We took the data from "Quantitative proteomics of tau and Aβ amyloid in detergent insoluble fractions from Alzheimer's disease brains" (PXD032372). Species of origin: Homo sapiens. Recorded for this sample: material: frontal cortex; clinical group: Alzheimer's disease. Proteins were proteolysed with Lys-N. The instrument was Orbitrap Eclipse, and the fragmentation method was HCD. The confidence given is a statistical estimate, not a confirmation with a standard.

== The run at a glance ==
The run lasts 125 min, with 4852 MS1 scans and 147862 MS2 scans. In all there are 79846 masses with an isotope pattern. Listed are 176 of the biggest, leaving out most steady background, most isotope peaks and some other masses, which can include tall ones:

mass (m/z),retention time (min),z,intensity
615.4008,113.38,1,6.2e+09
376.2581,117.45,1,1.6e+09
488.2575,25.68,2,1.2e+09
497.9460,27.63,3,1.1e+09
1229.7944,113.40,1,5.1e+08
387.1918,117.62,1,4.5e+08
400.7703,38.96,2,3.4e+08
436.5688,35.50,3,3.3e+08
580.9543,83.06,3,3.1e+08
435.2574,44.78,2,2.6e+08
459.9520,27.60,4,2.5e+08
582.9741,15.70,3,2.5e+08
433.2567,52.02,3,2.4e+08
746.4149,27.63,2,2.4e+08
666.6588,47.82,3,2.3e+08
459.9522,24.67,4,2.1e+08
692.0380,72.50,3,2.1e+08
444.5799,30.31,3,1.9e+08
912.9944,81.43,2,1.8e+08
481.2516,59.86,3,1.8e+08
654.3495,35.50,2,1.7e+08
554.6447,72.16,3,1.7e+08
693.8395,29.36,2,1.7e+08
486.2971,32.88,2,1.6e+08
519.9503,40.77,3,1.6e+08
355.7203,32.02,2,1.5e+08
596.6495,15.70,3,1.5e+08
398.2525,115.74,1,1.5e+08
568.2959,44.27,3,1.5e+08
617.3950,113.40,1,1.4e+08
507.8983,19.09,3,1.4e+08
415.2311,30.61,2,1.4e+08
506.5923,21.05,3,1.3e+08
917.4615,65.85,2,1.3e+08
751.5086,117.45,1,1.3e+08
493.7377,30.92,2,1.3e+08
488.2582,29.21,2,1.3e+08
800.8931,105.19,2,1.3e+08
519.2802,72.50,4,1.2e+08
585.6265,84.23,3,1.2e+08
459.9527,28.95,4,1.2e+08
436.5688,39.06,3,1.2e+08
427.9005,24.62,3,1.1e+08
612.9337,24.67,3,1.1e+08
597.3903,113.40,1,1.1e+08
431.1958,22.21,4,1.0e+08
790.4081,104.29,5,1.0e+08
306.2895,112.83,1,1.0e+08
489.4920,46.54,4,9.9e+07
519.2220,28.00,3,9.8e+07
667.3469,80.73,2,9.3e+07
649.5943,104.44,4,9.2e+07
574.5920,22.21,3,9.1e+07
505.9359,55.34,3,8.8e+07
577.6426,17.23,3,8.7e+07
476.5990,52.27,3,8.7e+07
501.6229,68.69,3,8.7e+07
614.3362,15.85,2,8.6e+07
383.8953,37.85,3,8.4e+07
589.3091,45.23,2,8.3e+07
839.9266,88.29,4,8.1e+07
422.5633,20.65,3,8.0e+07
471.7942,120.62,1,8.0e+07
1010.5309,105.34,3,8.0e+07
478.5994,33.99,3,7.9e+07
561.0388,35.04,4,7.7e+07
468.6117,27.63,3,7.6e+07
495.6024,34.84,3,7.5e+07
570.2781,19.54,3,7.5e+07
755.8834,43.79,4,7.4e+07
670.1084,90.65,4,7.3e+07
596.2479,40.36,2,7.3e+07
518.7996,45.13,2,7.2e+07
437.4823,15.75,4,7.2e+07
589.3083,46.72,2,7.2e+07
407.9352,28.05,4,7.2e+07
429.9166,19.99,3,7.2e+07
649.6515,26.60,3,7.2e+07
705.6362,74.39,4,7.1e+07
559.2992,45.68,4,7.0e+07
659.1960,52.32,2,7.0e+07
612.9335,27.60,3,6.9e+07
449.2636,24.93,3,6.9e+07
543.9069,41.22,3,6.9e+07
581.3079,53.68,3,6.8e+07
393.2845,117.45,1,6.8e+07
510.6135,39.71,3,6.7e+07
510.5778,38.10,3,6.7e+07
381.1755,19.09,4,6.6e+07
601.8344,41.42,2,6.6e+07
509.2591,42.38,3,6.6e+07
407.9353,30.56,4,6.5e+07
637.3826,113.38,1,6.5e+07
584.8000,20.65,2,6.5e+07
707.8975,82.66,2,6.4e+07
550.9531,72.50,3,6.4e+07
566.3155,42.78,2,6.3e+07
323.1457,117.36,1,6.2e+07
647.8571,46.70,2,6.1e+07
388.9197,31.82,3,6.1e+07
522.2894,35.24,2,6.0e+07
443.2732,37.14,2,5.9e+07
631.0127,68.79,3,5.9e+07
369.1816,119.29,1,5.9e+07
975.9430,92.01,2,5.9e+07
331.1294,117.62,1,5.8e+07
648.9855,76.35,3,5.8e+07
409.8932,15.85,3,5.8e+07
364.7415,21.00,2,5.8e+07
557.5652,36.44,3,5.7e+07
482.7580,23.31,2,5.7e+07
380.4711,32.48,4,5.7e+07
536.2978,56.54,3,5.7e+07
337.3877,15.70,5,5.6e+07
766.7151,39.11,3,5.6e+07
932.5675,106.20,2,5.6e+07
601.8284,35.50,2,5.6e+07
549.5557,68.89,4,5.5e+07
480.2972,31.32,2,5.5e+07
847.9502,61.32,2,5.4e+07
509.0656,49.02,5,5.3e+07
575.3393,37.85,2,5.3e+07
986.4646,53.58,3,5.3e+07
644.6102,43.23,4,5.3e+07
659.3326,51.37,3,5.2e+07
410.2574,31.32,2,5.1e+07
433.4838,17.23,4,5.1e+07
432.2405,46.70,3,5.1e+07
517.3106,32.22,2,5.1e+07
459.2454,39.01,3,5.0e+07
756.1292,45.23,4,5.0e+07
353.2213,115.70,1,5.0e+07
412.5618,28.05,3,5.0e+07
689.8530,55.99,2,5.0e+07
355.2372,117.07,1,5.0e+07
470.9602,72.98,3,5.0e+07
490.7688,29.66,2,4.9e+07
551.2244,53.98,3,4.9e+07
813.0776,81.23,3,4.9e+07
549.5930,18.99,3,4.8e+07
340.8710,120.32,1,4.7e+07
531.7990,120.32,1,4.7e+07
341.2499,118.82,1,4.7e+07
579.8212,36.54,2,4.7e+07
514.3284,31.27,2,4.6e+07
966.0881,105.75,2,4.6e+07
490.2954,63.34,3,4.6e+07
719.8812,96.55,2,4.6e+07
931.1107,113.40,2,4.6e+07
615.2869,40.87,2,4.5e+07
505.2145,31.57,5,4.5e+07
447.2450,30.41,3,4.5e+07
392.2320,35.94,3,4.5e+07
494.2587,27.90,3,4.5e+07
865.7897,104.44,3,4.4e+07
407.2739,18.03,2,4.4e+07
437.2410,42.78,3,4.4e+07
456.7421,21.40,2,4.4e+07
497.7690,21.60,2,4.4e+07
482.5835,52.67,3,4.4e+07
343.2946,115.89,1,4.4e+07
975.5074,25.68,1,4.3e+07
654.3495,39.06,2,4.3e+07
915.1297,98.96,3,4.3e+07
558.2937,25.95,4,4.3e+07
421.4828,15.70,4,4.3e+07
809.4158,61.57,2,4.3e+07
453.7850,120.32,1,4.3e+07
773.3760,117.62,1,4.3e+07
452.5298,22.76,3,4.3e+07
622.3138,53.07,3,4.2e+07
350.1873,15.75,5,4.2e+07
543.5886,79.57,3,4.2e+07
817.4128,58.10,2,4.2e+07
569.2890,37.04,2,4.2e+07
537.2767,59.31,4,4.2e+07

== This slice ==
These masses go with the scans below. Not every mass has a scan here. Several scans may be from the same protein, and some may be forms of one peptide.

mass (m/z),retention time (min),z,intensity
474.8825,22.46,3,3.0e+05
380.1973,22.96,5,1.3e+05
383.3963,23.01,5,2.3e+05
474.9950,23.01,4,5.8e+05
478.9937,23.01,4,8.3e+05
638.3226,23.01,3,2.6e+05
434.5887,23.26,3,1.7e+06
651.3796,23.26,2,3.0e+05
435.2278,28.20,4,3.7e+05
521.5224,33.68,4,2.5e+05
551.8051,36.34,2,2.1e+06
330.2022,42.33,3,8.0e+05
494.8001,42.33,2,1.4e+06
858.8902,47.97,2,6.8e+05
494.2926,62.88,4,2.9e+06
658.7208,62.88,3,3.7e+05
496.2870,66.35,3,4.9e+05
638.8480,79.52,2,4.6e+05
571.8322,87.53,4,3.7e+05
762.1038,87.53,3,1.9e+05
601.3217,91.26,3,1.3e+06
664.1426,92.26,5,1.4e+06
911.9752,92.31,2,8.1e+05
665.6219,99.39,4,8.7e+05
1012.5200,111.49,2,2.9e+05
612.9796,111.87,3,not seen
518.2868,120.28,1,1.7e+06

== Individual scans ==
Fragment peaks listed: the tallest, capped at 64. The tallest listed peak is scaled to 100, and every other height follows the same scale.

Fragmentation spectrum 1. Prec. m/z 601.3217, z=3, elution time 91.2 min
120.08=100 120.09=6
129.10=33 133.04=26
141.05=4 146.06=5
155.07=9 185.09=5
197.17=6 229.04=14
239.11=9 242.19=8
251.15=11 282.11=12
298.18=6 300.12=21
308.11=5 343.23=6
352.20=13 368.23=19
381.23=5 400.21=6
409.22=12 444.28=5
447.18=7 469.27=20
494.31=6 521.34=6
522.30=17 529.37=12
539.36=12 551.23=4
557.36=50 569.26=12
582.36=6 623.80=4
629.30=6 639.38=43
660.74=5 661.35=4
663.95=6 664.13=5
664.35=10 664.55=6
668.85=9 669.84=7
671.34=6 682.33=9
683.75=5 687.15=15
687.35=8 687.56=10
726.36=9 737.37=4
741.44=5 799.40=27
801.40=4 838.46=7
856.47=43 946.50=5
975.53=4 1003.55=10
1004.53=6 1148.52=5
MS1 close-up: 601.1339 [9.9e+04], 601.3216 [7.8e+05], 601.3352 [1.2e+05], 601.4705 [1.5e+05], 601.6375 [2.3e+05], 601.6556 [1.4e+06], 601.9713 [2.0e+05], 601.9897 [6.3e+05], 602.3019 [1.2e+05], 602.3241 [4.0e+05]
Call: KLTTLPSDFC(cam)GLTHLV
Est. probability: 0.99
Peak identities:
120.08=100[F immonium] 120.09=6[n/a]
129.10=33[n/a] 133.04=26[C(cam) immonium]
141.05=4[n/a] 146.06=5[n/a]
155.07=9[n/a] 185.09=5[internal PS]
197.17=6[n/a] 229.04=14[n/a]
239.11=9[internal TH] 242.19=8[b2]
251.15=11[internal HL] 282.11=12[internal PSD-18]
298.18=6[internal LPS] 300.12=21[internal PSD]
308.11=5[internal FC(cam)] 343.23=6[b3]
352.20=13[internal LTH] 368.23=19[y3]
381.23=5[n/a] 400.21=6[y7(2+)]
409.22=12[internal GLTH] 444.28=5[b4]
447.18=7[n/a] 469.27=20[y4]
494.31=6[n/a] 521.34=6[n/a]
522.30=17[n/a] 529.37=12[n/a]
539.36=12[b5-18] 551.23=4[n/a]
557.36=50[b5] 569.26=12[n/a]
582.36=6[y5] 623.80=4[n/a]
629.30=6[n/a] 639.38=43[y6]
660.74=5[n/a] 661.35=4[n/a]
663.95=6[n/a] 664.13=5[n/a]
664.35=10[n/a] 664.55=6[n/a]
668.85=9[n/a] 669.84=7[n/a]
671.34=6[n/a] 682.33=9[n/a]
683.75=5[n/a] 687.15=15[n/a]
687.35=8[n/a] 687.56=10[n/a]
726.36=9[n/a] 737.37=4[n/a]
741.44=5[b7] 799.40=27[y7]
801.40=4[n/a] 838.46=7[b8-18]
856.47=43[b8] 946.50=5[y8]
975.53=4[n/a] 1003.55=10[b9]
1004.53=6[n/a] 1148.52=5[y10]

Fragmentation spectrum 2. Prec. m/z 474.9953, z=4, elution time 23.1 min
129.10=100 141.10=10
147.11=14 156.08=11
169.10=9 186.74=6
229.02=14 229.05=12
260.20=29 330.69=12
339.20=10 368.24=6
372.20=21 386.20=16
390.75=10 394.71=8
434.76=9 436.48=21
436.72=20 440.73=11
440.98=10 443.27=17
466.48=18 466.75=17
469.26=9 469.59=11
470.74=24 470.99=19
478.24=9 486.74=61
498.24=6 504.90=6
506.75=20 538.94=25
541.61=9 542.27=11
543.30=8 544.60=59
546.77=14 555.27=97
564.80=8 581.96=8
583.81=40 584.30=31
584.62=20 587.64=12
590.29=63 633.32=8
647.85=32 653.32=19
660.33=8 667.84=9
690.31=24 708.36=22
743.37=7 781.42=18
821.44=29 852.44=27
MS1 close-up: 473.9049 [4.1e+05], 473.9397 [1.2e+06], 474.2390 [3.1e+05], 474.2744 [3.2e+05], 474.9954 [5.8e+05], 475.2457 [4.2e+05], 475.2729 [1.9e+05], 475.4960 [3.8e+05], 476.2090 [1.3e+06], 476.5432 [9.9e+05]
Call: KFRMPQPSSGRESPRH
Est. probability: 0.90
Peak identities:
129.10=100[n/a] 141.10=10[n/a]
147.11=14[n/a] 156.08=11[y1]
169.10=9[n/a] 186.74=6[n/a]
229.02=14[n/a] 229.05=12[n/a]
260.20=29[n/a] 330.69=12[b5(2+)]
339.20=10[n/a] 368.24=6[n/a]
372.20=21[n/a] 386.20=16[b6-17(2+)]
390.75=10[n/a] 394.71=8[n/a]
434.76=9[n/a] 436.48=21[n/a]
436.72=20[n/a] 440.73=11[n/a]
440.98=10[n/a] 443.27=17[n/a]
466.48=18[n/a] 466.75=17[n/a]
469.26=9[n/a] 469.59=11[n/a]
470.74=24[precursor-17(4+)] 470.99=19[precursor-17(4+) M+1]
478.24=9[b8-17(2+)] 486.74=61[n/a]
498.24=6[y9-17(2+)] 504.90=6[n/a]
506.75=20[y9(2+)] 538.94=25[n/a]
541.61=9[n/a] 542.27=11[n/a]
543.30=8[n/a] 544.60=59[n/a]
546.77=14[y10-17(2+)] 555.27=97[y10(2+)]
564.80=8[n/a] 581.96=8[n/a]
583.81=40[n/a] 584.30=31[n/a]
584.62=20[n/a] 587.64=12[n/a]
590.29=63[y15(3+)] 633.32=8[n/a]
647.85=32[n/a] 653.32=19[n/a]
660.33=8[n/a] 667.84=9[y12(2+)]
690.31=24[n/a] 708.36=22[n/a]
743.37=7[n/a] 781.42=18[y6]
821.44=29[n/a] 852.44=27[n/a]

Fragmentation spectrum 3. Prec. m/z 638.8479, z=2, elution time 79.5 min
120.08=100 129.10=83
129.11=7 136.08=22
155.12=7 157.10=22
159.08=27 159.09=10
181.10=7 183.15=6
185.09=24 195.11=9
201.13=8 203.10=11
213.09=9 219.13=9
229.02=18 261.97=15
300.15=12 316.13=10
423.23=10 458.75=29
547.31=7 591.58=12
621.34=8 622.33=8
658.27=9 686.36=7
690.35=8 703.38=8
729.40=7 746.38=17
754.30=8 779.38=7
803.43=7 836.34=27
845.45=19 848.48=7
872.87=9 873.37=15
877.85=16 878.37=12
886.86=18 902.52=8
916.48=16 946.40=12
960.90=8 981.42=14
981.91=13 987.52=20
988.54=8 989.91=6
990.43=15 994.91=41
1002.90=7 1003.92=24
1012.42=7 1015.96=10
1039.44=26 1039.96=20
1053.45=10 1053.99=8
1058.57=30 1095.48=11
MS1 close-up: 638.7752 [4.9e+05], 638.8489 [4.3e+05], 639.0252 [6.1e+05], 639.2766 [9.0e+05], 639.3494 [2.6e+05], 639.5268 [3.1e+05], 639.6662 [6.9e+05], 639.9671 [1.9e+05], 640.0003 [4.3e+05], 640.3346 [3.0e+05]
Call: KD(cam)FLAGGVAAAIS
Est. probability: 0.35
Peak identities:
120.08=100[F immonium] 129.10=83[n/a]
129.11=7[n/a] 136.08=22[n/a]
155.12=7[n/a] 157.10=22[n/a]
159.08=27[n/a] 159.09=10[n/a]
181.10=7[n/a] 183.15=6[n/a]
185.09=24[n/a] 195.11=9[n/a]
201.13=8[y2-18] 203.10=11[n/a]
213.09=9[n/a] 219.13=9[y2]
229.02=18[n/a] 261.97=15[n/a]
300.15=12[n/a] 316.13=10[n/a]
423.23=10[b8(2+)] 458.75=29[b9(2+)]
547.31=7[n/a] 591.58=12[n/a]
621.34=8[n/a] 622.33=8[n/a]
658.27=9[n/a] 686.36=7[n/a]
690.35=8[n/a] 703.38=8[n/a]
729.40=7[n/a] 746.38=17[b7]
754.30=8[n/a] 779.38=7[n/a]
803.43=7[n/a] 836.34=27[n/a]
845.45=19[b8] 848.48=7[n/a]
872.87=9[n/a] 873.37=15[n/a]
877.85=16[n/a] 878.37=12[n/a]
886.86=18[n/a] 902.52=8[n/a]
916.48=16[b9] 946.40=12[n/a]
960.90=8[n/a] 981.42=14[n/a]
981.91=13[n/a] 987.52=20[b10]
988.54=8[n/a] 989.91=6[n/a]
990.43=15[n/a] 994.91=41[n/a]
1002.90=7[n/a] 1003.92=24[n/a]
1012.42=7[n/a] 1015.96=10[n/a]
1039.44=26[n/a] 1039.96=20[n/a]
1053.45=10[n/a] 1053.99=8[n/a]
1058.57=30[b11] 1095.48=11[n/a]

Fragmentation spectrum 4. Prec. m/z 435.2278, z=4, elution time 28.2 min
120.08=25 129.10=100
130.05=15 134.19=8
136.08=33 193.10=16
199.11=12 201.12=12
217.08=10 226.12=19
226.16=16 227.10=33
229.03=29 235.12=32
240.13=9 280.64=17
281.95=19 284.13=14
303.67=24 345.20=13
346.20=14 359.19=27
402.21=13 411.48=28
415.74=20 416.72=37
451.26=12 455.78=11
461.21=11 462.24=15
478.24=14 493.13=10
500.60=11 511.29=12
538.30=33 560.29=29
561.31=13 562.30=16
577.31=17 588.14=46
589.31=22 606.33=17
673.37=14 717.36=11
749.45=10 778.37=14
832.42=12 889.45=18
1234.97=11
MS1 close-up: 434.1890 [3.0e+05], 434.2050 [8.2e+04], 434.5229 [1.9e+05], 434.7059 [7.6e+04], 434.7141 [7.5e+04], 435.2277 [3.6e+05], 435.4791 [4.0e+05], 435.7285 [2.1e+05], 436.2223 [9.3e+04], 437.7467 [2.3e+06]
Call: KPHVDITDPEKPHQP
Est. probability: 0.90
Peak identities:
120.08=25[n/a] 129.10=100[n/a]
130.05=15[n/a] 134.19=8[n/a]
136.08=33[n/a] 193.10=16[n/a]
199.11=12[n/a] 201.12=12[n/a]
217.08=10[n/a] 226.12=19[y2-18]
226.16=16[b2] 227.10=33[y2-17]
229.03=29[n/a] 235.12=32[n/a]
240.13=9[n/a] 280.64=17[b5-17(2+)]
281.95=19[n/a] 284.13=14[n/a]
303.67=24[y5(2+)] 345.20=13[b3-18]
346.20=14[n/a] 359.19=27[y6-18(2+)]
402.21=13[n/a] 411.48=28[n/a]
415.74=20[n/a] 416.72=37[y7(2+)]
451.26=12[n/a] 455.78=11[n/a]
461.21=11[y4-17] 462.24=15[n/a]
478.24=14[y4] 493.13=10[n/a]
500.60=11[n/a] 511.29=12[n/a]
538.30=33[n/a] 560.29=29[b5-17]
561.31=13[n/a] 562.30=16[n/a]
577.31=17[b5] 588.14=46[n/a]
589.31=22[y5-17] 606.33=17[y5]
673.37=14[b6-17] 717.36=11[y6-18]
749.45=10[n/a] 778.37=14[n/a]
832.42=12[y7] 889.45=18[b8-17]
1234.97=11[n/a]

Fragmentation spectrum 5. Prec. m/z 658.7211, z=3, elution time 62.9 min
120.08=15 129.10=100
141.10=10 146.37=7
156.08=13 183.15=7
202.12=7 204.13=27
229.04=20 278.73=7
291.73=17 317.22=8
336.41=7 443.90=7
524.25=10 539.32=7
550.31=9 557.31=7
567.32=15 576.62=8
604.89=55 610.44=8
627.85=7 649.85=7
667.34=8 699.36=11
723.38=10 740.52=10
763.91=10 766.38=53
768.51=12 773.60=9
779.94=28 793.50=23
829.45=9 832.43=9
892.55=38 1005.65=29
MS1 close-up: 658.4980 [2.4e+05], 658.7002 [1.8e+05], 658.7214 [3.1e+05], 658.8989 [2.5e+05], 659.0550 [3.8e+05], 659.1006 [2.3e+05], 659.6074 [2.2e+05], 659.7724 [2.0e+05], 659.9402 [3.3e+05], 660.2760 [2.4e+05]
Call: KNAHVTDPRVVDLLVIKG
Est. probability: 0.90
Peak identities:
120.08=15[n/a] 129.10=100[n/a]
141.10=10[n/a] 146.37=7[n/a]
156.08=13[n/a] 183.15=7[n/a]
202.12=7[n/a] 204.13=27[y2]
229.04=20[n/a] 278.73=7[n/a]
291.73=17[n/a] 317.22=8[y3]
336.41=7[n/a] 443.90=7[n/a]
524.25=10[n/a] 539.32=7[n/a]
550.31=9[b5] 557.31=7[n/a]
567.32=15[internal PRVVD] 576.62=8[n/a]
604.89=55[y11(2+)] 610.44=8[n/a]
627.85=7[n/a] 649.85=7[n/a]
667.34=8[n/a] 699.36=11[n/a]
723.38=10[n/a] 740.52=10[n/a]
763.91=10[n/a] 766.38=53[b7]
768.51=12[n/a] 773.60=9[n/a]
779.94=28[b14(2+)] 793.50=23[n/a]
829.45=9[n/a] 832.43=9[n/a]
892.55=38[n/a] 1005.65=29[n/a]

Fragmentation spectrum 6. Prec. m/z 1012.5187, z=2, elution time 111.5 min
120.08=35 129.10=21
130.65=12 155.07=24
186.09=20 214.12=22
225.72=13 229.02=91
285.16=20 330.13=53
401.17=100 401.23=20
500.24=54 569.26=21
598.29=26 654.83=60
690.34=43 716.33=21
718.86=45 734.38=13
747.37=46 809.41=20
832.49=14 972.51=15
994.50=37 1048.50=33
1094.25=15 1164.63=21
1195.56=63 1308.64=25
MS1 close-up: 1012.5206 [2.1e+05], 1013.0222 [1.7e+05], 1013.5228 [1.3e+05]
Call: (ac)-TDAAVSFAKDFLAGGVAAAIS
Est. probability: 0.90
Peak identities:
120.08=35[F immonium] 129.10=21[n/a]
130.65=12[n/a] 155.07=24[n/a]
186.09=20[internal AGG] 214.12=22[internal GGV]
225.72=13[n/a] 229.02=91[n/a]
285.16=20[internal AGGV] 330.13=53[b3]
401.17=100[b4] 401.23=20[n/a]
500.24=54[b5] 569.26=21[b6-18]
598.29=26[b11(2+)] 654.83=60[b12(2+)]
690.34=43[b13(2+)] 716.33=21[b7-18]
718.86=45[b14(2+)] 734.38=13[n/a]
747.37=46[b15(2+)] 809.41=20[n/a]
832.49=14[n/a] 972.51=15[n/a]
994.50=37[n/a] 1048.50=33[b10]
1094.25=15[n/a] 1164.63=21[n/a]
1195.56=63[b11] 1308.64=25[b12]

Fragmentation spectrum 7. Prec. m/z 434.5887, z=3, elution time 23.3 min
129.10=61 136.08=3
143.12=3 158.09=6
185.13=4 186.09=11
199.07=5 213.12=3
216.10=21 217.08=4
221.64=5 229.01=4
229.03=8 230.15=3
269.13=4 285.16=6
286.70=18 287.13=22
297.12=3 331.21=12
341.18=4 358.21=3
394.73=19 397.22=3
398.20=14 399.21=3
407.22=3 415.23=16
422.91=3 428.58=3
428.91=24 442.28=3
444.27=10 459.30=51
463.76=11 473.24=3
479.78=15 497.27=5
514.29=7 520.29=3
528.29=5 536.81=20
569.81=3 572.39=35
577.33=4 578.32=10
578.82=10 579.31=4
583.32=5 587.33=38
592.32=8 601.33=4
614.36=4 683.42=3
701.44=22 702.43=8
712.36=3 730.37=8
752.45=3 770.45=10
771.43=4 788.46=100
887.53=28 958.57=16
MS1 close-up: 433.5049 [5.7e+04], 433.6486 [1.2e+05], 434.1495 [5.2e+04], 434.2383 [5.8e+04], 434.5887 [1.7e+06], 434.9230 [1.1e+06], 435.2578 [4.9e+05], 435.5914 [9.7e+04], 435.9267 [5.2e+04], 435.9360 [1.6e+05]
Call: KTNAVSEIKRVG
Est. probability: 0.99
Peak identities:
129.10=61[n/a] 136.08=3[n/a]
143.12=3[n/a] 158.09=6[internal NA-28]
185.13=4[n/a] 186.09=11[internal NA]
199.07=5[internal SE-18] 213.12=3[b2-17]
216.10=21[internal TN] 217.08=4[internal SE]
221.64=5[y4-17(2+)] 229.01=4[n/a]
229.03=8[n/a] 230.15=3[b2]
269.13=4[n/a] 285.16=6[internal NAV]
286.70=18[y5(2+)] 287.13=22[internal TNA]
297.12=3[n/a] 331.21=12[y3]
341.18=4[n/a] 358.21=3[n/a]
394.73=19[y7(2+)] 397.22=3[b4-18]
398.20=14[b4-17] 399.21=3[n/a]
407.22=3[n/a] 415.23=16[b4]
422.91=3[n/a] 428.58=3[precursor-18(3+)]
428.91=24[precursor-17(3+)] 442.28=3[y4-17]
444.27=10[y8(2+)] 459.30=51[y4]
463.76=11[n/a] 473.24=3[n/a]
479.78=15[y9(2+)] 497.27=5[b5-17]
514.29=7[b5] 520.29=3[n/a]
528.29=5[y10-17(2+)] 536.81=20[y10(2+)]
569.81=3[n/a] 572.39=35[y5]
577.33=4[n/a] 578.32=10[y11-18(2+)]
578.82=10[y11-17(2+)] 579.31=4[n/a]
583.32=5[b6-18] 587.33=38[y11(2+)]
592.32=8[n/a] 601.33=4[b6]
614.36=4[n/a] 683.42=3[y6-18]
701.44=22[y6] 702.43=8[n/a]
712.36=3[b7-18] 730.37=8[b7]
752.45=3[n/a] 770.45=10[y7-18]
771.43=4[y7-17] 788.46=100[y7]
887.53=28[y8] 958.57=16[y9]

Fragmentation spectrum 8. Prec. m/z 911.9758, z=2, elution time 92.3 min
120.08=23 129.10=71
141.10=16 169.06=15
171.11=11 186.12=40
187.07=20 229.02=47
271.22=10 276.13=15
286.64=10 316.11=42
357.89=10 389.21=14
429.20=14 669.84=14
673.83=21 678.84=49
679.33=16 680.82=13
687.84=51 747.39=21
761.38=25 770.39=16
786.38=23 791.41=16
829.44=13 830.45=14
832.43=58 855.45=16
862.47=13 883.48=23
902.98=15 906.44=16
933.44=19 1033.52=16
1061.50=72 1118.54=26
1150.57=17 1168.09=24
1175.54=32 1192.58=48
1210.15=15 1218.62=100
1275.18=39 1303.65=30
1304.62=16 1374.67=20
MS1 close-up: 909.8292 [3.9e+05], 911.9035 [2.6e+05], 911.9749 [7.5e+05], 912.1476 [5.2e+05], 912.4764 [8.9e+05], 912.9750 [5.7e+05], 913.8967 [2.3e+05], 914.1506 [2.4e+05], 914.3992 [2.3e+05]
Call: (ac)-SGELSNRFQGGKAFGLL
Est. probability: 0.99
Peak identities:
120.08=23[F immonium] 129.10=71[n/a]
141.10=16[n/a] 169.06=15[b2-18]
171.11=11[n/a] 186.12=40[n/a]
187.07=20[b2] 229.02=47[n/a]
271.22=10[n/a] 276.13=15[internal AFG]
286.64=10[n/a] 316.11=42[b3]
357.89=10[n/a] 389.21=14[n/a]
429.20=14[b4] 669.84=14[n/a]
673.83=21[n/a] 678.84=49[b13-18(2+)]
679.33=16[b13-17(2+)] 680.82=13[n/a]
687.84=51[b13(2+)] 747.39=21[n/a]
761.38=25[b14(2+)] 770.39=16[n/a]
786.38=23[b7] 791.41=16[n/a]
829.44=13[n/a] 830.45=14[n/a]
832.43=58[n/a] 855.45=16[n/a]
862.47=13[n/a] 883.48=23[n/a]
902.98=15[precursor-18(2+)] 906.44=16[n/a]
933.44=19[b8] 1033.52=16[n/a]
1061.50=72[b9] 1118.54=26[b10]
1150.57=17[n/a] 1168.09=24[n/a]
1175.54=32[b11] 1192.58=48[n/a]
1210.15=15[n/a] 1218.62=100[n/a]
1275.18=39[n/a] 1303.65=30[b12]
1304.62=16[n/a] 1374.67=20[b13]

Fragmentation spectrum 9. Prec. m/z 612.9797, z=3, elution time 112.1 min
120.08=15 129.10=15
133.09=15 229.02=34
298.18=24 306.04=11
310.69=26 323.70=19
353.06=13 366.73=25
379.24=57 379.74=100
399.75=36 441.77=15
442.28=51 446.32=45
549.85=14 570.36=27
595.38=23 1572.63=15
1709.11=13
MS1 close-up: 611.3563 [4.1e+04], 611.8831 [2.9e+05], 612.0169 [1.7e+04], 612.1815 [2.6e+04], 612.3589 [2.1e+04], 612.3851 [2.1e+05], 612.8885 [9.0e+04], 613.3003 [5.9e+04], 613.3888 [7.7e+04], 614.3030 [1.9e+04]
Call: not identified

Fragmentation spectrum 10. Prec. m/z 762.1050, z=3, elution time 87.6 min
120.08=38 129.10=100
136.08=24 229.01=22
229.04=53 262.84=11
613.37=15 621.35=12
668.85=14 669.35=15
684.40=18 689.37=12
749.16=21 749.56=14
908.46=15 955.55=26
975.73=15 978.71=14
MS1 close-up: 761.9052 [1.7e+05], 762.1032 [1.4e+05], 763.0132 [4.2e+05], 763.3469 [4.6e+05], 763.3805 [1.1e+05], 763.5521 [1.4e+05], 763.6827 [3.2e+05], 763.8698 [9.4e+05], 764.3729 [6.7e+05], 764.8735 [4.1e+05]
Call: KDFLAGGVAAAISKTAVAPIERV
Est. probability: 0.60
Peak identities:
120.08=38[F immonium] 129.10=100[n/a]
136.08=24[n/a] 229.01=22[n/a]
229.04=53[n/a] 262.84=11[n/a]
613.37=15[y5] 621.35=12[n/a]
668.85=14[n/a] 669.35=15[n/a]
684.40=18[y6] 689.37=12[b7]
749.16=21[n/a] 749.56=14[n/a]
908.46=15[n/a] 955.55=26[y9]
975.73=15[n/a] 978.71=14[n/a]

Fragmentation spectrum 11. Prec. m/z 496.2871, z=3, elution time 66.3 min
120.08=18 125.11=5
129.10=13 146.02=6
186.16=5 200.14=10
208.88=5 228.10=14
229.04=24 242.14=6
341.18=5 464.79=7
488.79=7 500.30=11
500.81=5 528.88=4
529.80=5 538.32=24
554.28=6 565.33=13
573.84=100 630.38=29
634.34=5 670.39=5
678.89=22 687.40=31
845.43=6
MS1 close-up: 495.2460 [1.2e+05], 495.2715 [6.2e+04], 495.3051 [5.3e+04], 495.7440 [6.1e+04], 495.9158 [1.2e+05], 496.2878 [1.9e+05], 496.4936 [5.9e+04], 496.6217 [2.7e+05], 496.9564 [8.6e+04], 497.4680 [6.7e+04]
Call: (ac)-ANIAVQRIKREF
Est. probability: 0.90
Peak identities:
120.08=18[F immonium] 125.11=5[n/a]
129.10=13[n/a] 146.02=6[n/a]
186.16=5[n/a] 200.14=10[n/a]
208.88=5[n/a] 228.10=14[b2]
229.04=24[n/a] 242.14=6[n/a]
341.18=5[b3] 464.79=7[n/a]
488.79=7[y7(2+)] 500.30=11[n/a]
500.81=5[n/a] 528.88=4[n/a]
529.80=5[y8-17(2+)] 538.32=24[y8(2+)]
554.28=6[n/a] 565.33=13[y9-17(2+)]
573.84=100[y9(2+)] 630.38=29[y10(2+)]
634.34=5[n/a] 670.39=5[n/a]
678.89=22[y11-17(2+)] 687.40=31[y11(2+)]
845.43=6[n/a]

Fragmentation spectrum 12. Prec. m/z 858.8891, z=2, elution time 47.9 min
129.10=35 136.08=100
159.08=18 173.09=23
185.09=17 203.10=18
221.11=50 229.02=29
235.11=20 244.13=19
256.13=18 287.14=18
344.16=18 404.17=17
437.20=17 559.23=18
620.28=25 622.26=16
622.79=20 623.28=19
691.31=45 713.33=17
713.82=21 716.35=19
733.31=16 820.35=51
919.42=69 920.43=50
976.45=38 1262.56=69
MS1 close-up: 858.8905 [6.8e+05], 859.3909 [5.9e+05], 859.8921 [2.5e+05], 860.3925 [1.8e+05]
Call: KDSMSAAEVGTGQYATT
Est. probability: 0.99
Peak identities:
129.10=35[n/a] 136.08=100[Y immonium]
159.08=18[internal SA] 173.09=23[internal AT]
185.09=17[n/a] 203.10=18[y2-18]
221.11=50[y2] 229.02=29[n/a]
235.11=20[internal YA] 244.13=19[b2]
256.13=18[n/a] 287.14=18[internal TGQ]
344.16=18[internal GTGQ] 404.17=17[n/a]
437.20=17[y4-18] 559.23=18[b12-17(2+)]
620.28=25[b6] 622.26=16[n/a]
622.79=20[b13-18(2+)] 623.28=19[b13-17(2+)]
691.31=45[b7] 713.33=17[b14(2+)]
713.82=21[n/a] 716.35=19[n/a]
733.31=16[n/a] 820.35=51[b8]
919.42=69[b9] 920.43=50[n/a]
976.45=38[b10] 1262.56=69[b13]

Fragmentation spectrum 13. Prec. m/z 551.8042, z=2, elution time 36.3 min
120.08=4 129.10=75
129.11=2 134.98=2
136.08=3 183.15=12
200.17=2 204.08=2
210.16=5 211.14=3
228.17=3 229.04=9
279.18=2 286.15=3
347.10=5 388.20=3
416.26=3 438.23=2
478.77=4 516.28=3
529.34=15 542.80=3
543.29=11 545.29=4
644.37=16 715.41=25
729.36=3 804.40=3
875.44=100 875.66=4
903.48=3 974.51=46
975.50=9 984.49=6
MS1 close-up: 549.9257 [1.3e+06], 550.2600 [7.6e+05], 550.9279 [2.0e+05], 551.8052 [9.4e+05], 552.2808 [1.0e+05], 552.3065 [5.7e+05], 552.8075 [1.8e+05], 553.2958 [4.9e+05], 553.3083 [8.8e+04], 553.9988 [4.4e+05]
Call: KVC(cam)ADLIRGA
Est. probability: 0.99
Peak identities:
120.08=4[n/a] 129.10=75[n/a]
129.11=2[n/a] 134.98=2[n/a]
136.08=3[n/a] 183.15=12[n/a]
200.17=2[a2] 204.08=2[n/a]
210.16=5[b2-18] 211.14=3[b2-17]
228.17=3[b2] 229.04=9[n/a]
279.18=2[n/a] 286.15=3[y3-17]
347.10=5[internal C(cam)AD] 388.20=3[b3]
416.26=3[y4] 438.23=2[y8(2+)]
478.77=4[b8(2+)] 516.28=3[n/a]
529.34=15[y5] 542.80=3[precursor-18(2+)]
543.29=11[precursor-17(2+)] 545.29=4[n/a]
644.37=16[y6] 715.41=25[y7]
729.36=3[n/a] 804.40=3[n/a]
875.44=100[y8] 875.66=4[n/a]
903.48=3[n/a] 974.51=46[y9]
975.50=9[n/a] 984.49=6[n/a]

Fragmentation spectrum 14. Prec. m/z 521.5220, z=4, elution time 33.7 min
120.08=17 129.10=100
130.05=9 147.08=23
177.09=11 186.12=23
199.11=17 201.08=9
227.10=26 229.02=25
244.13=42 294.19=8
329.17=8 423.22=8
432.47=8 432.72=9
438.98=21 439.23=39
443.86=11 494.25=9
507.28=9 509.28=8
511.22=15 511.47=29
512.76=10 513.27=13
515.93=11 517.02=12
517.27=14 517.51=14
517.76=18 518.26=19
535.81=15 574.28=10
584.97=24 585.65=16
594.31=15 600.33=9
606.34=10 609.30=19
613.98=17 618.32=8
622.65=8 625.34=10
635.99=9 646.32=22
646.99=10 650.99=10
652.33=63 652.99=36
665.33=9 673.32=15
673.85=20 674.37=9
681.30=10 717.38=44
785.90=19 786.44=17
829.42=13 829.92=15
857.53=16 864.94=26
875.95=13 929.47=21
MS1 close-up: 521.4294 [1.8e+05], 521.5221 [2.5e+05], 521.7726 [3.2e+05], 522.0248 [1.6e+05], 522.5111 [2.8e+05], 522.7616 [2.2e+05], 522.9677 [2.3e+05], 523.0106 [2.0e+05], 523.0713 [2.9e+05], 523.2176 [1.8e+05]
Call: KPEASHSFENRAPRVTVSA
Est. probability: 0.99
Peak identities:
120.08=17[F immonium] 129.10=100[n/a]
130.05=9[n/a] 147.08=23[n/a]
177.09=11[y2] 186.12=23[n/a]
199.11=17[n/a] 201.08=9[n/a]
227.10=26[n/a] 229.02=25[n/a]
244.13=42[n/a] 294.19=8[n/a]
329.17=8[n/a] 423.22=8[n/a]
432.47=8[n/a] 432.72=9[n/a]
438.98=21[n/a] 439.23=39[n/a]
443.86=11[n/a] 494.25=9[n/a]
507.28=9[n/a] 509.28=8[n/a]
511.22=15[n/a] 511.47=29[n/a]
512.76=10[n/a] 513.27=13[b5]
515.93=11[n/a] 517.02=12[precursor-18(4+)]
517.27=14[precursor-17(4+)] 517.51=14[n/a]
517.76=18[n/a] 518.26=19[n/a]
535.81=15[y10(2+)] 574.28=10[n/a]
584.97=24[n/a] 585.65=16[n/a]
594.31=15[n/a] 600.33=9[y11(2+)]
606.34=10[n/a] 609.30=19[n/a]
613.98=17[n/a] 618.32=8[n/a]
622.65=8[n/a] 625.34=10[n/a]
635.99=9[n/a] 646.32=22[n/a]
646.99=10[n/a] 650.99=10[n/a]
652.33=63[y18(3+)] 652.99=36[n/a]
665.33=9[b18(3+)] 673.32=15[n/a]
673.85=20[n/a] 674.37=9[n/a]
681.30=10[n/a] 717.38=44[y13(2+)]
785.90=19[y14(2+)] 786.44=17[n/a]
829.42=13[y15(2+)] 829.92=15[y15(2+) M+1]
857.53=16[n/a] 864.94=26[y16(2+)]
875.95=13[n/a] 929.47=21[y17(2+)]

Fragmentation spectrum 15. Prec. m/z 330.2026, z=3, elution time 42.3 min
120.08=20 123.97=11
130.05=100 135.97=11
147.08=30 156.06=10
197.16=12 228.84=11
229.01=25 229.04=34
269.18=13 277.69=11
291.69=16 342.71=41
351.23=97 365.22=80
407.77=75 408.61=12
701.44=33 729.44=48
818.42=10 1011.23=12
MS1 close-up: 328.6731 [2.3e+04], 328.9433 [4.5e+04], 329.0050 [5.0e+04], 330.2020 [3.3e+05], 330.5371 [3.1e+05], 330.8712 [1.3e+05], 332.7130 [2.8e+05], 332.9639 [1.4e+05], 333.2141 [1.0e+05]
Call: KLRSPFLQ
Est. probability: 0.80
Peak identities:
120.08=20[F immonium] 123.97=11[n/a]
130.05=100[y1-17] 135.97=11[n/a]
147.08=30[y1] 156.06=10[n/a]
197.16=12[n/a] 228.84=11[n/a]
229.01=25[n/a] 229.04=34[n/a]
269.18=13[n/a] 277.69=11[n/a]
291.69=16[b5(2+)] 342.71=41[n/a]
351.23=97[n/a] 365.22=80[b6(2+)]
407.77=75[n/a] 408.61=12[n/a]
701.44=33[a6] 729.44=48[b6]
818.42=10[n/a] 1011.23=12[n/a]

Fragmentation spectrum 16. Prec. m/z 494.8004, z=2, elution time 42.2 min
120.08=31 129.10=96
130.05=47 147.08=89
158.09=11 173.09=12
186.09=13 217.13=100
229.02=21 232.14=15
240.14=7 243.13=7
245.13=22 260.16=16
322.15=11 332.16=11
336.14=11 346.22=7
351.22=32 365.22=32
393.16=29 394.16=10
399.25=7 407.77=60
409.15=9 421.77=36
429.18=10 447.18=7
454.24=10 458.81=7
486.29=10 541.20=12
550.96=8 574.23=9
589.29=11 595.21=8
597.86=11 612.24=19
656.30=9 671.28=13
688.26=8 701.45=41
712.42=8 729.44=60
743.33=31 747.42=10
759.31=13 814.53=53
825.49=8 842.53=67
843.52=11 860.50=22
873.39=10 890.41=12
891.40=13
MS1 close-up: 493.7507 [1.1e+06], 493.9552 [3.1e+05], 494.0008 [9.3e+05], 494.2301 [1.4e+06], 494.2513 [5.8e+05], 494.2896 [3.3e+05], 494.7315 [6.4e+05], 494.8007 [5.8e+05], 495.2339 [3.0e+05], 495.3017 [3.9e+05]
Call: KLRSPFLQ
Est. probability: 0.75
Peak identities:
120.08=31[F immonium] 129.10=96[n/a]
130.05=47[y1-17] 147.08=89[y1]
158.09=11[n/a] 173.09=12[n/a]
186.09=13[n/a] 217.13=100[n/a]
229.02=21[n/a] 232.14=15[n/a]
240.14=7[n/a] 243.13=7[y2-17]
245.13=22[n/a] 260.16=16[y2]
322.15=11[n/a] 332.16=11[internal SPF]
336.14=11[n/a] 346.22=7[n/a]
351.22=32[n/a] 365.22=32[b6(2+)]
393.16=29[n/a] 394.16=10[n/a]
399.25=7[n/a] 407.77=60[n/a]
409.15=9[n/a] 421.77=36[b7(2+)]
429.18=10[n/a] 447.18=7[n/a]
454.24=10[n/a] 458.81=7[n/a]
486.29=10[precursor-17(2+)] 541.20=12[n/a]
550.96=8[n/a] 574.23=9[n/a]
589.29=11[n/a] 595.21=8[n/a]
597.86=11[n/a] 612.24=19[n/a]
656.30=9[n/a] 671.28=13[n/a]
688.26=8[n/a] 701.45=41[a6]
712.42=8[b6-17] 729.44=60[b6]
743.33=31[n/a] 747.42=10[y6]
759.31=13[n/a] 814.53=53[a7]
825.49=8[b7-17] 842.53=67[b7]
843.52=11[n/a] 860.50=22[y7]
873.39=10[n/a] 890.41=12[n/a]
891.40=13[n/a]

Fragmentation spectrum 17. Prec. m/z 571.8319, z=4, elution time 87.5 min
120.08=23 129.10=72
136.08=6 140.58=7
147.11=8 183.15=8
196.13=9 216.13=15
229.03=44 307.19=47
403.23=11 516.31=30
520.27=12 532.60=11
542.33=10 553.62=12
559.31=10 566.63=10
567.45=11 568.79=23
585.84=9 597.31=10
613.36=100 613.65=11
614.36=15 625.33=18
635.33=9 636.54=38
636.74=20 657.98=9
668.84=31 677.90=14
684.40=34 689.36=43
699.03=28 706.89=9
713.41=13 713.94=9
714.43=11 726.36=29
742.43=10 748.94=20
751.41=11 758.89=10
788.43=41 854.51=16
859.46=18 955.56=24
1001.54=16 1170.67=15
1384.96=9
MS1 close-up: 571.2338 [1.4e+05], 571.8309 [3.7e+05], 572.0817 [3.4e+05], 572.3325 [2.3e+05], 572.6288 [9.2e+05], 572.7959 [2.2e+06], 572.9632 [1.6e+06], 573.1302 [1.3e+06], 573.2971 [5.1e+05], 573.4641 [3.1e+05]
Call: KDFLAGGVAAAISKTAVAPIERV
Est. probability: 0.99
Peak identities:
120.08=23[F immonium] 129.10=72[n/a]
136.08=6[n/a] 140.58=7[n/a]
147.11=8[n/a] 183.15=8[n/a]
196.13=9[n/a] 216.13=15[a2]
229.03=44[n/a] 307.19=47[y5(2+)]
403.23=11[y3] 516.31=30[y4]
520.27=12[n/a] 532.60=11[n/a]
542.33=10[y10(2+)] 553.62=12[n/a]
559.31=10[n/a] 566.63=10[n/a]
567.45=11[n/a] 568.79=23[n/a]
585.84=9[y11(2+)] 597.31=10[n/a]
613.36=100[y5] 613.65=11[n/a]
614.36=15[n/a] 625.33=18[n/a]
635.33=9[n/a] 636.54=38[n/a]
636.74=20[n/a] 657.98=9[n/a]
668.84=31[n/a] 677.90=14[y13(2+)]
684.40=34[y6] 689.36=43[b7]
699.03=28[n/a] 706.89=9[b15-18(2+)]
713.41=13[y14(2+)] 713.94=9[n/a]
714.43=11[n/a] 726.36=29[n/a]
742.43=10[b16-18(2+)] 748.94=20[y15(2+)]
751.41=11[b16(2+)] 758.89=10[n/a]
788.43=41[b8] 854.51=16[y8]
859.46=18[b9] 955.56=24[y9]
1001.54=16[b11] 1170.67=15[y11]
1384.96=9[n/a]

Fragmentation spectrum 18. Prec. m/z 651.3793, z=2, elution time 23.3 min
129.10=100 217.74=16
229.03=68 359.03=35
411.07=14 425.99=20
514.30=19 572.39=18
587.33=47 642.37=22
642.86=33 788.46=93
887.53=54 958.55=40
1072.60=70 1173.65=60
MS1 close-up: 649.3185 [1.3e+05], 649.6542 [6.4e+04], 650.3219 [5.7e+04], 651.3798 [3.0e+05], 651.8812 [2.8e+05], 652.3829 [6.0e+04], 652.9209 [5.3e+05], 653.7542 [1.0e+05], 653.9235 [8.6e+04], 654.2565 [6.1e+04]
Same neutral mass as scan 7, in a different charge state and at about the same time. Shared peaks include scan 7's b5, y5, y7, y8, y9 and y11(2+).
Call: KTNAVSEIKRVG
Est. probability: 0.99
Peak identities:
129.10=100[n/a] 217.74=16[n/a]
229.03=68[n/a] 359.03=35[n/a]
411.07=14[n/a] 425.99=20[n/a]
514.30=19[b5] 572.39=18[y5]
587.33=47[y11(2+)] 642.37=22[precursor-18(2+)]
642.86=33[precursor-17(2+)] 788.46=93[y7]
887.53=54[y8] 958.55=40[y9]
1072.60=70[y10] 1173.65=60[y11]

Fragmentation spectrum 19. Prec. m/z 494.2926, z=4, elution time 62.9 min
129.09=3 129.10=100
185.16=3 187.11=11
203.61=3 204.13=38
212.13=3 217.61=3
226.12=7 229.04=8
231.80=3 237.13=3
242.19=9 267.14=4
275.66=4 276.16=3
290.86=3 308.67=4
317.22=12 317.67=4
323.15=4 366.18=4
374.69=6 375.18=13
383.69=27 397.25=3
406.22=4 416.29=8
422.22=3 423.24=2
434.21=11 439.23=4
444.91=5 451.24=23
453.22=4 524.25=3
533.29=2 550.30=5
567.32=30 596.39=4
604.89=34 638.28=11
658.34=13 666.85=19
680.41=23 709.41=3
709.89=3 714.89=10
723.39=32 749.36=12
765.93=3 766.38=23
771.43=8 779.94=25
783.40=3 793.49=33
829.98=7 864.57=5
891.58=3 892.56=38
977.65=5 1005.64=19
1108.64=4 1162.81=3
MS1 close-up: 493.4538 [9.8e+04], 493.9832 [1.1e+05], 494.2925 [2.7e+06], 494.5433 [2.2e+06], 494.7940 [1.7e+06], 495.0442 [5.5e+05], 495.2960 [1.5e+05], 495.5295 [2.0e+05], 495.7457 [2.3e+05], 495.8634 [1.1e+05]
Same neutral mass as scan 5, in a different charge state and at about the same time. The peaks in common include scan 5's b5, b7, b14(2+), y2, y3 and y11(2+).
Call: KNAHVTDPRVVDLLVIKG
Est. probability: 0.90
Peak identities:
129.09=3[n/a] 129.10=100[n/a]
185.16=3[n/a] 187.11=11[y2-17]
203.61=3[n/a] 204.13=38[y2]
212.13=3[n/a] 217.61=3[b4-17(2+)]
226.12=7[b4(2+)] 229.04=8[n/a]
231.80=3[n/a] 237.13=3[internal HV]
242.19=9[internal IK] 267.14=4[b5-17(2+)]
275.66=4[b5(2+)] 276.16=3[n/a]
290.86=3[n/a] 308.67=4[n/a]
317.22=12[y3] 317.67=4[b6-17(2+)]
323.15=4[internal NAH] 366.18=4[n/a]
374.69=6[b7-18(2+)] 375.18=13[b7-17(2+)]
383.69=27[b7(2+)] 397.25=3[n/a]
406.22=4[n/a] 416.29=8[y4]
422.22=3[internal NAHV] 423.24=2[a4]
434.21=11[b4-17] 439.23=4[n/a]
444.91=5[b12(3+)] 451.24=23[b4]
453.22=4[n/a] 524.25=3[n/a]
533.29=2[b5-17] 550.30=5[b5]
567.32=30[internal PRVVD] 596.39=4[n/a]
604.89=34[y11(2+)] 638.28=11[n/a]
658.34=13[b12-17(2+)] 666.85=19[b12(2+)]
680.41=23[internal PRVVDL] 709.41=3[n/a]
709.89=3[n/a] 714.89=10[b13-17(2+)]
723.39=32[b13(2+)] 749.36=12[b7-17]
765.93=3[n/a] 766.38=23[b7]
771.43=8[n/a] 779.94=25[b14(2+)]
783.40=3[n/a] 793.49=33[n/a]
829.98=7[n/a] 864.57=5[n/a]
891.58=3[n/a] 892.56=38[n/a]
977.65=5[n/a] 1005.64=19[n/a]
1108.64=4[n/a] 1162.81=3[n/a]

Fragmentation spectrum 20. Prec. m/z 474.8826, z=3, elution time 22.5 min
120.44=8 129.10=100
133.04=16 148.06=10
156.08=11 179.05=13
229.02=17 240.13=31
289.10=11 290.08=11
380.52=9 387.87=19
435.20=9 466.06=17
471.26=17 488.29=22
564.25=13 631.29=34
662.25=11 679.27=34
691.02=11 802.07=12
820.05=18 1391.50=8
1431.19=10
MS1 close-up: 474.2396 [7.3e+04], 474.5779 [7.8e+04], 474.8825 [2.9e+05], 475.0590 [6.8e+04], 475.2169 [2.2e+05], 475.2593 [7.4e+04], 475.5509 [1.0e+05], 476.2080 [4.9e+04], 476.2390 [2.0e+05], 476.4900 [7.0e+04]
Call: KVAGDC(cam)LDEKQC(cam)
Est. probability: 0.99
Peak identities:
120.44=8[n/a] 129.10=100[n/a]
133.04=16[C(cam) immonium] 148.06=10[n/a]
156.08=11[n/a] 179.05=13[y1]
229.02=17[n/a] 240.13=31[n/a]
289.10=11[y2-18] 290.08=11[y2-17]
380.52=9[n/a] 387.87=19[n/a]
435.20=9[y3] 466.06=17[n/a]
471.26=17[b5] 488.29=22[n/a]
564.25=13[y4] 631.29=34[b6]
662.25=11[y5-17] 679.27=34[y5]
691.02=11[n/a] 802.07=12[n/a]
820.05=18[n/a] 1391.50=8[n/a]
1431.19=10[n/a]

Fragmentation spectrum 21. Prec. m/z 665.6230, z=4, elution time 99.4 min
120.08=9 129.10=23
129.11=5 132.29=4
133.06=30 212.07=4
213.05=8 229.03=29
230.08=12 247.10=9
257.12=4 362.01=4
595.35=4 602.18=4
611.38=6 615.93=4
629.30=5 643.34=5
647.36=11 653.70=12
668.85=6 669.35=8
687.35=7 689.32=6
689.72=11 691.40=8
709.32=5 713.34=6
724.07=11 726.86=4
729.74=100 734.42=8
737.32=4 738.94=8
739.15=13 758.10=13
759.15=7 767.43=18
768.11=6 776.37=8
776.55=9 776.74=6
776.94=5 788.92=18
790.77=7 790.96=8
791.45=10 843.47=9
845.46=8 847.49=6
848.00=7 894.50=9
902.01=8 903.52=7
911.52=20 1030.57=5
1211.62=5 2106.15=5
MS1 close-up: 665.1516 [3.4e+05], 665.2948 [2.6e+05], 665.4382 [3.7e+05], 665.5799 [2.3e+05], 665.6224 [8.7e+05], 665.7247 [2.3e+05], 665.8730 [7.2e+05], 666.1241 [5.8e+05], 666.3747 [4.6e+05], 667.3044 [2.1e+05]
Call: KLQQLPADFGRLVNLQHLDLLNN
Est. probability: 0.99
Peak identities:
120.08=9[F immonium] 129.10=23[n/a]
129.11=5[R immonium] 132.29=4[n/a]
133.06=30[y1] 212.07=4[n/a]
213.05=8[n/a] 229.03=29[n/a]
230.08=12[y2-17] 247.10=9[y2]
257.12=4[internal QQ] 362.01=4[n/a]
595.35=4[n/a] 602.18=4[n/a]
611.38=6[b5] 615.93=4[n/a]
629.30=5[n/a] 643.34=5[n/a]
647.36=11[n/a] 653.70=12[b17(3+)]
668.85=6[n/a] 669.35=8[n/a]
687.35=7[n/a] 689.32=6[n/a]
689.72=11[n/a] 691.40=8[b18(3+)]
709.32=5[n/a] 713.34=6[n/a]
724.07=11[n/a] 726.86=4[n/a]
729.74=100[b19(3+)] 734.42=8[n/a]
737.32=4[n/a] 738.94=8[n/a]
739.15=13[n/a] 758.10=13[n/a]
759.15=7[n/a] 767.43=18[b20(3+)]
768.11=6[n/a] 776.37=8[n/a]
776.55=9[n/a] 776.74=6[n/a]
776.94=5[n/a] 788.92=18[n/a]
790.77=7[n/a] 790.96=8[b14(2+)]
791.45=10[n/a] 843.47=9[n/a]
845.46=8[n/a] 847.49=6[b15(2+)]
848.00=7[b15(2+) M+1] 894.50=9[b8]
902.01=8[n/a] 903.52=7[n/a]
911.52=20[b16(2+)] 1030.57=5[n/a]
1211.62=5[n/a] 2106.15=5[n/a]

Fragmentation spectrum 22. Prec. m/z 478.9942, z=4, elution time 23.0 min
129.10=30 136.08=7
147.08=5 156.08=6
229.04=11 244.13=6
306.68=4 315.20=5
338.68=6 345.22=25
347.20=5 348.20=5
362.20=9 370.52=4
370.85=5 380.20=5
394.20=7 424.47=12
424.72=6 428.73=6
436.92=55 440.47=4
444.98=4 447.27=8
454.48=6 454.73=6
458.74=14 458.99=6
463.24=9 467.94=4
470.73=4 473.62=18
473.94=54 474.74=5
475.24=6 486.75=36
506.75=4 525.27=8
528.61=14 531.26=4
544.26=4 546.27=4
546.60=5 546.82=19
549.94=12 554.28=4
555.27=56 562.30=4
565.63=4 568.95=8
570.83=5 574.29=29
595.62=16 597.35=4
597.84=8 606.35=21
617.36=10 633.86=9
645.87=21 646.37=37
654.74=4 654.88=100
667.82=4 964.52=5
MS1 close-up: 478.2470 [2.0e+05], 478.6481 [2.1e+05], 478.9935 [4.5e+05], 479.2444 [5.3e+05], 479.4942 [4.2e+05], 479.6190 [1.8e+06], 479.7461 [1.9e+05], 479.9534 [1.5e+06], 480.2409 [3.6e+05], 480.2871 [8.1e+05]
Compared with scan 2, the neutral mass is about 16.00 Da heavier. The peaks in common include that scan's y1, y9(2+) and y10(2+). Shifted by that mass, divided by the ion's charge: scan 2's b5(2+) to 338.68, y15(3+) to 595.62.
Call: KFRM(ox)PQPSSGRESPRH
Est. probability: 0.99
Peak identities:
129.10=30[n/a] 136.08=7[n/a]
147.08=5[n/a] 156.08=6[y1]
229.04=11[n/a] 244.13=6[n/a]
306.68=4[n/a] 315.20=5[n/a]
338.68=6[b5(2+)] 345.22=25[n/a]
347.20=5[n/a] 348.20=5[n/a]
362.20=9[n/a] 370.52=4[y10(3+)]
370.85=5[y10(3+) M+1] 380.20=5[n/a]
394.20=7[b6-17(2+)] 424.47=12[n/a]
424.72=6[n/a] 428.73=6[n/a]
436.92=55[n/a] 440.47=4[n/a]
444.98=4[n/a] 447.27=8[n/a]
454.48=6[n/a] 454.73=6[n/a]
458.74=14[n/a] 458.99=6[n/a]
463.24=9[n/a] 467.94=4[n/a]
470.73=4[n/a] 473.62=18[n/a]
473.94=54[n/a] 474.74=5[precursor-17(4+)]
475.24=6[n/a] 486.75=36[n/a]
506.75=4[y9(2+)] 525.27=8[n/a]
528.61=14[n/a] 531.26=4[n/a]
544.26=4[n/a] 546.27=4[y10-18(2+)]
546.60=5[y14(3+)] 546.82=19[n/a]
549.94=12[n/a] 554.28=4[n/a]
555.27=56[y10(2+)] 562.30=4[n/a]
565.63=4[n/a] 568.95=8[n/a]
570.83=5[n/a] 574.29=29[n/a]
595.62=16[y15(3+)] 597.35=4[n/a]
597.84=8[n/a] 606.35=21[n/a]
617.36=10[n/a] 633.86=9[n/a]
645.87=21[n/a] 646.37=37[n/a]
654.74=4[n/a] 654.88=100[n/a]
667.82=4[y12(2+)] 964.52=5[n/a]

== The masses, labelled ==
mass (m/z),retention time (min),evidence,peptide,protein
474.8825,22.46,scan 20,KVAGDC(cam)LDEKQC(cam),LRRC59
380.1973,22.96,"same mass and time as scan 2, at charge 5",KFRMPQPSSGRESPRH,NDUFV3 (or a close relative)
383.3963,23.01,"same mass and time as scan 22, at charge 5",KFRM(ox)PQPSSGRESPRH,NDUFV3 (or a close relative)
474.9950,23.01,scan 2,KFRMPQPSSGRESPRH,NDUFV3 (or a close relative)
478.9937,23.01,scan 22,KFRM(ox)PQPSSGRESPRH,NDUFV3 (or a close relative)
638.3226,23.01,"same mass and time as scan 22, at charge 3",KFRM(ox)PQPSSGRESPRH,NDUFV3 (or a close relative)
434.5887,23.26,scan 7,KTNAVSEIKRVG,DBNL
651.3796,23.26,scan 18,KTNAVSEIKRVG,DBNL
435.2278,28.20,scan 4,KPHVDITDPEKPHQP,NDUFV3
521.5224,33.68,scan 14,KPEASHSFENRAPRVTVSA,NDUFV3
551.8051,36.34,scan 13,KVC(cam)ADLIRGA,RPS20
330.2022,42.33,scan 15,KLRSPFLQ (uncertain),"DBNL, if the peptide is right"
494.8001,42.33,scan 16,KLRSPFLQ (uncertain),"DBNL, if the peptide is right"
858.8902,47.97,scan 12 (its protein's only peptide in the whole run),KDSMSAAEVGTGQYATT,EPB41L3 (or a close relative) (rests on one peptide)
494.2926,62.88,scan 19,KNAHVTDPRVVDLLVIKG,NDUFA6
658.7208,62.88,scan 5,KNAHVTDPRVVDLLVIKG,NDUFA6
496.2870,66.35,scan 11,(ac)-ANIAVQRIKREF,UBE2K
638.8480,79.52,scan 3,KD(cam)FLAGGVAAAIS (only a guess),"SLC25A5, if the peptide is right"
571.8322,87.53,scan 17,KDFLAGGVAAAISKTAVAPIERV,SLC25A5
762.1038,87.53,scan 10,KDFLAGGVAAAISKTAVAPIERV (uncertain),"SLC25A5, if the peptide is right"
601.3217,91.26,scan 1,KLTTLPSDFC(cam)GLTHLV,LRRC59
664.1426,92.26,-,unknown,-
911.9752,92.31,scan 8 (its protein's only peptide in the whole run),(ac)-SGELSNRFQGGKAFGLL,AIF1L (rests on one peptide)
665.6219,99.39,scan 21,KLQQLPADFGRLVNLQHLDLLNN,LRRC59
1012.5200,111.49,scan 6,(ac)-TDAAVSFAKDFLAGGVAAAIS,SLC25A5
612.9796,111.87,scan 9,unknown,-
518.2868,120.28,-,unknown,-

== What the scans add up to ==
- Scans 1, 20 and 21: 3 peptides of Leucine-rich repeat-containing protein 59 (LRRC59, Q96AG4). These scans cover residues 50-65, 73-95 and 126-137 of its 307 residues.
- Scans 2, 4, 14 and 22: 3 peptides of Isoform 2 of NADH dehydrogenase [ubiquinone] flavoprotein 3, mitochondrial (NDUFV3, P56181-2). These scans cover residues 187-205, 213-227 and 458-473 of its 473 residues. 1 of the peptides could also come from a close relative.
- Scans 6 and 17: 2 peptides of ADP/ATP translocase 2 (SLC25A5, P05141). These scans cover residues 2-32 of its 298 residues. Scans 3 and 10 may belong here too.